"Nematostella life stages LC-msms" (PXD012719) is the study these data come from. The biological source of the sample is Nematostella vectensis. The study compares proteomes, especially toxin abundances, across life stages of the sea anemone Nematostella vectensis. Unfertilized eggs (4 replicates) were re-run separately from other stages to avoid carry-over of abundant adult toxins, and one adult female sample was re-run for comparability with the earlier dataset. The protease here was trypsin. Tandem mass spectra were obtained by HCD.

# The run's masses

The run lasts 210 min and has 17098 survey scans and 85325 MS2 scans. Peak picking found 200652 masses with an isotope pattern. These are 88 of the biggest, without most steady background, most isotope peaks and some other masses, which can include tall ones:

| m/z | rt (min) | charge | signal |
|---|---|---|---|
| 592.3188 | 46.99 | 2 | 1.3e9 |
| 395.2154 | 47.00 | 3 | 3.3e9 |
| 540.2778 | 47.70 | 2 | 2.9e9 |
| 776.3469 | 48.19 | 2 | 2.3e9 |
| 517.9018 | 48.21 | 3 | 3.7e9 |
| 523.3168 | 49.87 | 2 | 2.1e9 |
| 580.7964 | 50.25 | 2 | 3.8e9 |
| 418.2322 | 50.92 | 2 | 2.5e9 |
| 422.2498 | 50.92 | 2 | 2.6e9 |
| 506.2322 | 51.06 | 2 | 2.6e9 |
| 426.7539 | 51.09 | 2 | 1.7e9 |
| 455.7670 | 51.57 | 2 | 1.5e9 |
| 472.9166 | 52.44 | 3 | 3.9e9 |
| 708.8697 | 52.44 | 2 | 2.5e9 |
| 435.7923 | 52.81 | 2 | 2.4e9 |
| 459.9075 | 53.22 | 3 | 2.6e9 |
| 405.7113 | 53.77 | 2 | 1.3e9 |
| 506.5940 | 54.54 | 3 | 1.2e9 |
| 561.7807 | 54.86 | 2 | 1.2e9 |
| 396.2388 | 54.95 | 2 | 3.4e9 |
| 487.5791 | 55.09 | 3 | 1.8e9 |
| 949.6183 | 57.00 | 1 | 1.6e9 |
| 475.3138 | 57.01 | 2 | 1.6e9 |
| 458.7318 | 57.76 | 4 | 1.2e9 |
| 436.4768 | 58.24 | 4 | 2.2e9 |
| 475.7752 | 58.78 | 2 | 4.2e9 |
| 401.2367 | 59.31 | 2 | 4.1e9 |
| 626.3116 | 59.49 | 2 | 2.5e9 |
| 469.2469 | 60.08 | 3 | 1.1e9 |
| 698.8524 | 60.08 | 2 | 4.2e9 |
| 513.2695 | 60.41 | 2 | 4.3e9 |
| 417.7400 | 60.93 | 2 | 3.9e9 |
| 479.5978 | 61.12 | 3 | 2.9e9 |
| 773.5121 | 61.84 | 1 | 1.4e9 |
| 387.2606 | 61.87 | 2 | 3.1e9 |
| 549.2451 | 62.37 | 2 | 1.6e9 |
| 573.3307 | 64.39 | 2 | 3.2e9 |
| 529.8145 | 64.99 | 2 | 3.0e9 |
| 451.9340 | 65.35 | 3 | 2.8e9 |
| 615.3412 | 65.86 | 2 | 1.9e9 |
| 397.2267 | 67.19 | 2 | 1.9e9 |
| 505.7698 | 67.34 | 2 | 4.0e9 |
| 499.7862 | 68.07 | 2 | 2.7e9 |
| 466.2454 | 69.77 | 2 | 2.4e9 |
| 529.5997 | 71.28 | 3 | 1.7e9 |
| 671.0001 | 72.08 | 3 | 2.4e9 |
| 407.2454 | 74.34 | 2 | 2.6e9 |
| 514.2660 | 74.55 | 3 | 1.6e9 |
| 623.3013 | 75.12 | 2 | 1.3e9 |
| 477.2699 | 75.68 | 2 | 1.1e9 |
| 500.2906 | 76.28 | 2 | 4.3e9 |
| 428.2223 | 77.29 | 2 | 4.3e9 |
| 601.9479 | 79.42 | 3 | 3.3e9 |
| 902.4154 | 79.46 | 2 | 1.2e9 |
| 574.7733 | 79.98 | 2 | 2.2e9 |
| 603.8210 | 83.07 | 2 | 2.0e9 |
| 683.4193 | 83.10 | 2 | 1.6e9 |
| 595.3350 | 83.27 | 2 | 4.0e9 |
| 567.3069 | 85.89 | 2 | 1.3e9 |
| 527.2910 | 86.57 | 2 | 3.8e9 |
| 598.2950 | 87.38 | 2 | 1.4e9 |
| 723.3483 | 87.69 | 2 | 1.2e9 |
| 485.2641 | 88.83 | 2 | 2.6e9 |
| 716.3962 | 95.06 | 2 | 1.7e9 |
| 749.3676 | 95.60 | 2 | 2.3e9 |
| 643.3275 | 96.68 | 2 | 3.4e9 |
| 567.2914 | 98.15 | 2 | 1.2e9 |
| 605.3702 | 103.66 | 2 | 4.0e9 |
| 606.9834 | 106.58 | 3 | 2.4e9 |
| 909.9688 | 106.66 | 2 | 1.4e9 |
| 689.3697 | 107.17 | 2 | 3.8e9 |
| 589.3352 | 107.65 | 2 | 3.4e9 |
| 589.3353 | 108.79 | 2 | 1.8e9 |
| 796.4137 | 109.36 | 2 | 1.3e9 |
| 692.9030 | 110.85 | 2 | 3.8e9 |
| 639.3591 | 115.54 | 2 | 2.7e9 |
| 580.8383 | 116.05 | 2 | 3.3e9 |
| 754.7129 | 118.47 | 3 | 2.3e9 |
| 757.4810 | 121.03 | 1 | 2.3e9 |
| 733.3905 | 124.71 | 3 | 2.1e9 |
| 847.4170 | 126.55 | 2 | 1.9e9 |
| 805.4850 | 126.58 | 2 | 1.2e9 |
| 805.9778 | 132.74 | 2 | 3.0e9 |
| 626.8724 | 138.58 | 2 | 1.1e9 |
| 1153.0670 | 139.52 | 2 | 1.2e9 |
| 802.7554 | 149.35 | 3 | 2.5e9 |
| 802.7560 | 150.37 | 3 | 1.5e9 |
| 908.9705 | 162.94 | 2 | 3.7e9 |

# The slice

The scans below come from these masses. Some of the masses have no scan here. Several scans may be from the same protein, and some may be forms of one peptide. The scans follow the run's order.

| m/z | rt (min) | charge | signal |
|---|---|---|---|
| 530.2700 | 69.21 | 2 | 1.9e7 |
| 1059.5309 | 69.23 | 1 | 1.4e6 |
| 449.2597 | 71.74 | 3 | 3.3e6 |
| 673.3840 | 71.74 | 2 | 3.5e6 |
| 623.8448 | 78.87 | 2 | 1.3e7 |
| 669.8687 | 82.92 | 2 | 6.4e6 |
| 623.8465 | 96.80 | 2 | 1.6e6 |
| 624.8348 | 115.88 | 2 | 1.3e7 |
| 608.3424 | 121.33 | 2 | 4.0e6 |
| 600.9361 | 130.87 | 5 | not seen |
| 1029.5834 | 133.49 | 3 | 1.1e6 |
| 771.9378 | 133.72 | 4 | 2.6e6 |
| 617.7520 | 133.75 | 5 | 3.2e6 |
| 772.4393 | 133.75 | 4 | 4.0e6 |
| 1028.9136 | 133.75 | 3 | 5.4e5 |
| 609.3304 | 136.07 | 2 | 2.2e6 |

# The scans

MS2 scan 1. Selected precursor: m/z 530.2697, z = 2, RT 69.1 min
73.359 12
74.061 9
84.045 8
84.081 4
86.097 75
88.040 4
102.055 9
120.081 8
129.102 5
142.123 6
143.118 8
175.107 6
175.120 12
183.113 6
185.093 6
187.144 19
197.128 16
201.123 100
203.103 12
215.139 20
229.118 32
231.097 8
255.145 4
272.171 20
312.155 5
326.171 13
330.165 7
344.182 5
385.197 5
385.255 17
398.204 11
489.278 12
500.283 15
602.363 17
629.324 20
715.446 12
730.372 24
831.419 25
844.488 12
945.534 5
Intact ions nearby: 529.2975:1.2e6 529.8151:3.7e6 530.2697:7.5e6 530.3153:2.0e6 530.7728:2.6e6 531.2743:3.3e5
Assignments:
| m/z | ion |
|---|---|
| 175.120 | y1 +R |
| 272.171 | y2 +P |
| 385.255 | y3 +I |
| 500.283 | y4 +D |
| 629.324 | y5 +E |
| 730.372 | y6 +T |
| 831.419 | y7 +T |
| 229.118 | b2 +DL |
| 330.165 | b3 +T |
| 255.145 | y2-NH3 |
| 312.155 | b3-H2O |
| 88.040 | a1 |
| 201.123 | a2 |
| 175.107 | internal-TT-CO |
| 185.093 | internal-TT-H2O |
| 187.144 | internal-LT-CO |
| 197.128 | internal-LT-H2O |
| 203.103 | internal-TT |
| 215.139 | internal-LT |
| 231.097 | internal-TE |
| 326.171 | internal-DIP |
| 74.061 | T immonium |
| 84.045 | E-H2O immonium |
| 86.097 | L/I immonium |
| 102.055 | E immonium |
Proposed sequence: DLTTEDIPR [99%]

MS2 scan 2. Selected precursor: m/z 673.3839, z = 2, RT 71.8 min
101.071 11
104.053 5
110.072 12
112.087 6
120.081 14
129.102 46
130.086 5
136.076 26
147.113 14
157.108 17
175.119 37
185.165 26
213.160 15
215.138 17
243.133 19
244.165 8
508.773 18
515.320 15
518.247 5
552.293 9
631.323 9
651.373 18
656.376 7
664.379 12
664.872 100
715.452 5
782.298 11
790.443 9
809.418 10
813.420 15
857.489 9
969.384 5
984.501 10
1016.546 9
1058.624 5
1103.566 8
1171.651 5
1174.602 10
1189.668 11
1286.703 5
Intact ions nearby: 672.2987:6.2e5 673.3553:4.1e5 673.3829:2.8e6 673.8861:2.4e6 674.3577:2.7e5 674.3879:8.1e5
Assignments:
| m/z | ion |
|---|---|
| 175.119 | y1 +R |
| 715.452 | y6 |
| 1058.624 | y9 +ITE |
| 1189.668 | y10 +M |
| 631.323 | b5 |
| 857.489 | b7 +II |
| 1171.651 | b10 +TNV |
| 157.108 | y1-H2O |
| 664.379 | parent-H2O++ |
| 664.872 | parent-NH3++ |
| 104.053 | M immonium |
| 112.087 | R-NH3 immonium |
Proposed sequence: RMITEIITNVR [99%]

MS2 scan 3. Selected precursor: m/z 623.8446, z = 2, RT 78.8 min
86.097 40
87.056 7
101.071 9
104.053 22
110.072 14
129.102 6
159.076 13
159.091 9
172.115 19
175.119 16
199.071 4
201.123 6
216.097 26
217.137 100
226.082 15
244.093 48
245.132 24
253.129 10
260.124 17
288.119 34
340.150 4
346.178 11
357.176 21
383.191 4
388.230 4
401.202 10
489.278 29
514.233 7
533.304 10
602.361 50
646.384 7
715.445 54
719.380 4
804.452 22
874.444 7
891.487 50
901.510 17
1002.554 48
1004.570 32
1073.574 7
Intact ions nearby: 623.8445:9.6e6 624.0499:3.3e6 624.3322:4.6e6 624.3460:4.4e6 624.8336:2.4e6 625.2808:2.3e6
Assignments:
| m/z | ion |
|---|---|
| 175.119 | y1 +R |
| 388.230 | y3 +NV |
| 489.278 | y4 +T |
| 602.361 | y5 +I |
| 715.445 | y6 +I |
| 901.510 | y7 +E[+57.0215] |
| 1002.554 | y8 +T |
| 245.132 | b2 +MI |
| 346.178 | b3 +T |
| 514.233 | b4-H2O |
| 217.137 | a2 |
| 216.097 | internal-TN |
| 260.124 | internal-TE[+57.0215]-CO |
| 288.119 | internal-TE[+57.0215] |
| 383.191 | internal-ITE[+57.0215]-H2O |
| 401.202 | internal-ITE[+57.0215] |
| 86.097 | L/I immonium |
| 87.056 | N immonium |
| 104.053 | M immonium |
Proposed sequence: MITE[+57.0215]IITNVR [90%]

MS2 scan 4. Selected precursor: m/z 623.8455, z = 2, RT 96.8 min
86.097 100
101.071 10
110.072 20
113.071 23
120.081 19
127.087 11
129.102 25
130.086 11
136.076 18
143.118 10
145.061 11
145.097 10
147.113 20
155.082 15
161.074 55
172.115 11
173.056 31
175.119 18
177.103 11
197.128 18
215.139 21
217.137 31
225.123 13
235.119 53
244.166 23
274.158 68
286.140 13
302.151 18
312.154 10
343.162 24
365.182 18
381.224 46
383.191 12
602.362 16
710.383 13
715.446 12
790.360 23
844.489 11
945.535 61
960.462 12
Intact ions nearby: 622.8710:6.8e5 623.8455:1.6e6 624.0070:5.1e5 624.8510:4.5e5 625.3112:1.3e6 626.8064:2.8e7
Same precursor as scan 3, but 18 min later. A modification may sit on another residue here, which would move the fragments between the two sites. Recurring here: that scan's y1, y5 and y6.
Assignments:
| m/z | ion |
|---|---|
| 175.119 | y1 +R |
| 602.362 | y5 |
| 715.446 | y6 +I |
| 844.489 | y7 +E |
| 945.535 | y8 +T |
| 302.151 | b2 +[+57.0215]-MI |
| 161.074 | a1 |
| 274.158 | a2 |
| 86.097 | L/I immonium |
Proposed sequence: [+57.0215]-MITEIITNVR [50%]; alternatively M[+57.0215]ITEIITNVR [10%]
Localization is not certain.

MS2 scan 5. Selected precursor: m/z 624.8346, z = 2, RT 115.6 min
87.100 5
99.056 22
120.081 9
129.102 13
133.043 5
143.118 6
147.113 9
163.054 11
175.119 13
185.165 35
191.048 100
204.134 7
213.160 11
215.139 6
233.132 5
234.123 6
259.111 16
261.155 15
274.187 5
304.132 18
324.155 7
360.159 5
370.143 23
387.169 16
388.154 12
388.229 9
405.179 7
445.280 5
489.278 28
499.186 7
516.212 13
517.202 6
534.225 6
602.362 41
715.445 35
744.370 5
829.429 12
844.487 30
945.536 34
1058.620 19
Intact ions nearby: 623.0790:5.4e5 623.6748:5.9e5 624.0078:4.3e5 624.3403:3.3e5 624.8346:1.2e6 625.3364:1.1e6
Relative to scan 3, the neutral mass is about 1.98 Da heavier. Shared peaks include that scan's y1, y3, y4, y5 and y6.
Assignments:
| m/z | ion |
|---|---|
| 175.119 | y1 +R |
| 274.187 | y2 +V |
| 388.229 | y3 +N |
| 489.278 | y4 +T |
| 602.362 | y5 +I |
| 715.445 | y6 +I |
| 844.487 | y7 +E |
| 945.536 | y8 +T |
| 1058.620 | y9 +I |
| 191.048 | b1 +[+43.0058]-M[+15.9949] |
| 304.132 | b2 +I |
| 405.179 | b3 +T |
| 534.225 | b4 +E |
| 387.169 | b3-H2O |
| 516.212 | b4-H2O |
| 163.054 | a1 |
| 215.139 | internal-IT |
Proposed sequence: [+43.0058]-M[+15.9949]ITEIITNVR [90%]

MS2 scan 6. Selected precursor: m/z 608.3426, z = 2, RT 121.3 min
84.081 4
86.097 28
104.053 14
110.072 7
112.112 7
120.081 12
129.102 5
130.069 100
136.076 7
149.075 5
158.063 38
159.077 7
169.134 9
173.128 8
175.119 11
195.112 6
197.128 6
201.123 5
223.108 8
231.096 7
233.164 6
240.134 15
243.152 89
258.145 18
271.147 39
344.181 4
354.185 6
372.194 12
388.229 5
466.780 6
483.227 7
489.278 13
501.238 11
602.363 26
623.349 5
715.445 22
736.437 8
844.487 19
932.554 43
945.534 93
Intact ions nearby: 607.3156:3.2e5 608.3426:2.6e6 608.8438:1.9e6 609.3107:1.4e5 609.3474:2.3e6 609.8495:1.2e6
Relative to scan 3, this peptide measures about 31.00 Da lighter. Shared peaks include that scan's y1, y3, y4, y5 and y6.
Assignments:
| m/z | ion |
|---|---|
| 175.119 | y1 +R |
| 388.229 | y3 +NV |
| 489.278 | y4 +T |
| 602.363 | y5 +I |
| 715.445 | y6 +I |
| 844.487 | y7 +E |
| 945.534 | y8 +T |
| 158.063 | b1 +[+26.0157]-M |
| 271.147 | b2 +I |
| 372.194 | b3 +T |
| 501.238 | b4 +E |
| 354.185 | b3-H2O |
| 483.227 | b4-H2O |
| 130.069 | a1 |
| 243.152 | a2 |
| 231.096 | internal-TE |
| 344.181 | internal-ITE |
| 86.097 | L/I immonium |
| 104.053 | M immonium |
Proposed sequence: [+26.0157]-MITEIITNVR [85%]

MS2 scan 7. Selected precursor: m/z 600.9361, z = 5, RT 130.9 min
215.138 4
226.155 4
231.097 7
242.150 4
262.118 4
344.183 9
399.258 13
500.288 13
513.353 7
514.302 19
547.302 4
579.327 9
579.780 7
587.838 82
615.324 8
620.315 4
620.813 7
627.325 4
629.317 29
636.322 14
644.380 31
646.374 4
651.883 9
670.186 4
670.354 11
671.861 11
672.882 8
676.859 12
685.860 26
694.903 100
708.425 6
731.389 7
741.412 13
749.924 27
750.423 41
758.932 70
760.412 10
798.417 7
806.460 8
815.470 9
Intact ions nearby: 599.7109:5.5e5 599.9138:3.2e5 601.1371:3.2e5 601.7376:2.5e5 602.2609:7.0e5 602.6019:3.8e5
Assignments:
| m/z | ion |
|---|---|
| 513.353 | y4 |
| 399.258 | y6++ +QR |
| 514.302 | y8++ +TE |
| 587.838 | y9++ +F |
| 644.380 | y10++ +I |
| 694.903 | y11++ +T |
| 758.932 | y12++ +Q |
| 815.470 | y13++ +I |
| 629.317 | b11++ |
| 685.860 | b12++ +L |
| 579.327 | y9-NH3++ |
| 749.924 | y12-H2O++ |
| 750.423 | y12-NH3++ |
| 620.315 | b11-H2O++ |
| 676.859 | b12-H2O++ |
| 215.138 | internal-LT |
| 226.155 | internal-PK |
| 231.097 | internal-TE |
| 242.150 | internal-IQ |
| 344.183 | internal-LTE |
| 620.813 | b11-H2O++ isotope |
Proposed sequence: VPKQGPC[+57.0215]FLTELIQTIFTEQRPKIR picked at isotope +1 [90%]

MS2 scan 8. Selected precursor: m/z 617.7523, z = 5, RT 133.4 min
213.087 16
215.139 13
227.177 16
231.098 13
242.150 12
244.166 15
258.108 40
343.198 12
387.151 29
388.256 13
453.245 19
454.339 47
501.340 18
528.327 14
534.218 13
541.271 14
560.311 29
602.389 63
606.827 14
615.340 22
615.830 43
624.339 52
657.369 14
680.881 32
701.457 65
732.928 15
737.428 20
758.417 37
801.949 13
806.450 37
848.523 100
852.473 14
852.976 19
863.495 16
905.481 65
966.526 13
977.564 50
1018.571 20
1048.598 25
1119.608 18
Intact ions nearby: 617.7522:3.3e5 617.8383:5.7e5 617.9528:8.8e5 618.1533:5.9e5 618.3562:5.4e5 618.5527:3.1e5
Assignments:
| m/z | ion |
|---|---|
| 244.166 | y2 +PK |
| 528.327 | y4 +QR |
| 657.369 | y5 +E |
| 758.417 | y6 +T |
| 905.481 | y7 +F |
| 453.245 | y7++ |
| 1018.571 | y8 +I |
| 1119.608 | y9 +T |
| 560.311 | y9++ |
| 624.339 | y10++ +Q |
| 680.881 | y11++ +I |
| 737.428 | y12++ +L |
| 801.949 | y13++ +E |
| 852.473 | y14++ +T |
| 227.177 | b2 +LL |
| 454.339 | b4 +KV |
| 806.450 | b14++ |
| 615.340 | y10-H2O++ |
| 615.830 | y10-NH3++ |
| 732.928 | b13-H2O++ |
| 213.087 | internal-TE-H2O |
| 215.139 | internal-LT |
| 231.098 | internal-TE |
| 242.150 | internal-IQ |
| 343.198 | internal-IQT |
| 852.976 | y14++ isotope |
Proposed sequence: LLKVPKQGPC[+57.0215]FLTELIQTIFTEQRPK [99%]
Probably co-isolated: DAAEFVTIQLK, 2+, precursor 617.84. Ions: b3 258.108, b4 387.151, y3 388.256, y4 501.340, b5 534.218, y5 602.389, y6 701.457, y7 848.523, y8 977.564, y9 1048.598

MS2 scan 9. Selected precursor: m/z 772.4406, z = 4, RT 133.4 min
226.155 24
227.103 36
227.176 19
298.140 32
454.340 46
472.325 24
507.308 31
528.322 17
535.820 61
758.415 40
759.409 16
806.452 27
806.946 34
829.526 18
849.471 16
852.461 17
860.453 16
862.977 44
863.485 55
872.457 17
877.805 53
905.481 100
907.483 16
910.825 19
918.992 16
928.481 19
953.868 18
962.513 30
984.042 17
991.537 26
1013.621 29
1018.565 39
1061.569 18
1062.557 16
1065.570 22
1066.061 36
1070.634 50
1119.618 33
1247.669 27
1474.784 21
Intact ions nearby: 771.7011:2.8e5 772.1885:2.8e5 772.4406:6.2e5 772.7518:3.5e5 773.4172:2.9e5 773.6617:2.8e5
Assignments:
| m/z | ion |
|---|---|
| 528.322 | y4 |
| 758.415 | y6 +TE |
| 905.481 | y7 +F |
| 1018.565 | y8 +I |
| 1119.618 | y9 +T |
| 1247.669 | y10 +Q |
| 852.461 | y14++ |
| 1062.557 | y17++ +C[+57.0215]FL |
| 877.805 | y22+++ |
| 910.825 | y23+++ +V |
| 227.176 | b2 +LL |
| 454.340 | b4 +KV |
| 806.452 | b14++ |
| 862.977 | b15++ +L |
| 226.155 | y2-H2O |
| 863.485 | b15++ isotope |
Proposed sequence: LLKVPKQGPC[+57.0215]FLTELIQTIFTEQRPK picked at isotope +2 [95%]

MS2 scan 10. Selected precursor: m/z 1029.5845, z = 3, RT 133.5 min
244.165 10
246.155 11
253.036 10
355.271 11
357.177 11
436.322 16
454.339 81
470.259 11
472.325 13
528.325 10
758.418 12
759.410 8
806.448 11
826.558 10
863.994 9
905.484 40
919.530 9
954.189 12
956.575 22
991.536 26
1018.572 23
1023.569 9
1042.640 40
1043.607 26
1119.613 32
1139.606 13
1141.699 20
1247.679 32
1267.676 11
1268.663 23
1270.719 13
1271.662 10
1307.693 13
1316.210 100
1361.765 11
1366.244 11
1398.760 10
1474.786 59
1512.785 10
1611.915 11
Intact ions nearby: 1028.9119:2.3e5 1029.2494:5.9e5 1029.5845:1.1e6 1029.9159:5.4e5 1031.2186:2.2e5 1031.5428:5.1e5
Assignments:
| m/z | ion |
|---|---|
| 244.165 | y2 +PK |
| 528.325 | y4 +QR |
| 758.418 | y6 +TE |
| 905.484 | y7 +F |
| 1018.572 | y8 +I |
| 1119.613 | y9 +T |
| 1247.679 | y10 +Q |
| 1139.606 | y19++ |
| 1267.676 | y21++ +KQ |
| 1316.210 | y22++ +P |
| 355.271 | b3 +LLK |
| 454.339 | b4 +V |
| 1611.915 | b14 |
| 806.448 | b14++ |
| 919.530 | b16++ +LI |
| 1307.693 | y22-NH3++ |
| 436.322 | b4-H2O |
| 1270.719 | b22-NH3++ |
Proposed sequence: LLKVPKQGPC[+57.0215]FLTELIQTIFTEQRPK picked at isotope +2 [90%]

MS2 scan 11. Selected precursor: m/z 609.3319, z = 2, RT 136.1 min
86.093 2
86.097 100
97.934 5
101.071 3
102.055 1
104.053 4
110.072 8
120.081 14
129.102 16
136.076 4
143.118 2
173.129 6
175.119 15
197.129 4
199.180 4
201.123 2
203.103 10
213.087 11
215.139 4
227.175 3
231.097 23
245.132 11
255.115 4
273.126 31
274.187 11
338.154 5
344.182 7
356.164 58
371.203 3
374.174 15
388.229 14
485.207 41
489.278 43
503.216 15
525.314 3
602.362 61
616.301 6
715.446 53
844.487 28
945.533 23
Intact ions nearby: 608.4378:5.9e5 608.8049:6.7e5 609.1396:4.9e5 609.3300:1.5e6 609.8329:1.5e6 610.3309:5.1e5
Compared with scan 3, this peptide measures about 29.03 Da lighter. Shared peaks include scan 3's y1, y3, y4, y5 and y6.
Assignments:
| m/z | ion |
|---|---|
| 175.119 | y1 +R |
| 274.187 | y2 +V |
| 388.229 | y3 +N |
| 489.278 | y4 +T |
| 602.362 | y5 +I |
| 715.446 | y6 +I |
| 844.487 | y7 +E |
| 945.533 | y8 +T |
| 273.126 | b2 +[+27.9949]-MI |
| 374.174 | b3 +T |
| 503.216 | b4 +E |
| 616.301 | b5 +I |
| 371.203 | y3-NH3 |
| 255.115 | b2-H2O |
| 356.164 | b3-H2O |
| 485.207 | b4-H2O |
| 245.132 | a2 |
| 197.129 | internal-IT-H2O |
| 199.180 | internal-II-CO |
| 203.103 | internal-TE-CO |
| 213.087 | internal-TE-H2O |
| 215.139 | internal-IT |
| 227.175 | internal-II |
| 231.097 | internal-TE |
| 344.182 | internal-ITE |
| 86.097 | L/I immonium |
| 102.055 | E immonium |
| 104.053 | M immonium |
Proposed sequence: [+27.9949]-MITEIITNVR [90%]

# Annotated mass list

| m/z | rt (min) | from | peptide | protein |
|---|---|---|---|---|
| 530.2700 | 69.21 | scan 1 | DLTTEDIPR | Vitellogenin (A7S177) |
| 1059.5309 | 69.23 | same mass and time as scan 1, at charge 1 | DLTTEDIPR | Vitellogenin (A7S177) |
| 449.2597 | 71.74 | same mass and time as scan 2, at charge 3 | RMITEIITNVR | Vitellogenin (A7S177) |
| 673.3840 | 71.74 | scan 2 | RMITEIITNVR | Vitellogenin (A7S177) |
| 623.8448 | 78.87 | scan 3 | MITE[+57.0215]IITNVR | Vitellogenin (A7S177) |
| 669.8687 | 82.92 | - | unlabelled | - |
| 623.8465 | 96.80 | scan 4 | [+57.0215]-MITEIITNVR (uncertain) | Vitellogenin (A7S177), if the peptide is right |
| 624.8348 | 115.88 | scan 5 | [+43.0058]-M[+15.9949]ITEIITNVR | Vitellogenin (A7S177) |
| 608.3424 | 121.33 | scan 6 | [+26.0157]-MITEIITNVR | Vitellogenin (A7S177) |
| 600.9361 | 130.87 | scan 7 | VPKQGPC[+57.0215]FLTELIQTIFTEQRPKIR picked at isotope +1 | Vitellogenin (A7S177) |
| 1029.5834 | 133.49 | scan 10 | LLKVPKQGPC[+57.0215]FLTELIQTIFTEQRPK picked at isotope +2 | Vitellogenin (A7S177) |
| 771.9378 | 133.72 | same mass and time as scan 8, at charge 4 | LLKVPKQGPC[+57.0215]FLTELIQTIFTEQRPK | Vitellogenin (A7S177) |
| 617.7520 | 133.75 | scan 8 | LLKVPKQGPC[+57.0215]FLTELIQTIFTEQRPK | Vitellogenin (A7S177) |
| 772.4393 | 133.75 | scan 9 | LLKVPKQGPC[+57.0215]FLTELIQTIFTEQRPK picked at isotope +2 | Vitellogenin (A7S177) |
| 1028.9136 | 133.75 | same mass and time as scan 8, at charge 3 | LLKVPKQGPC[+57.0215]FLTELIQTIFTEQRPK | Vitellogenin (A7S177) |
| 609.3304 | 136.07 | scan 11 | [+27.9949]-MITEIITNVR | Vitellogenin (A7S177) |

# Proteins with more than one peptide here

- Scans 1, 2, 3, 5, 6, 7, 8, 9, 10 and 11: 5 peptides of Vitellogenin (NEMVEDRAFT_v1g205229, A7S177). These scans cover residues 395-441 of its 1488 residues. Scan 4 may belong here too.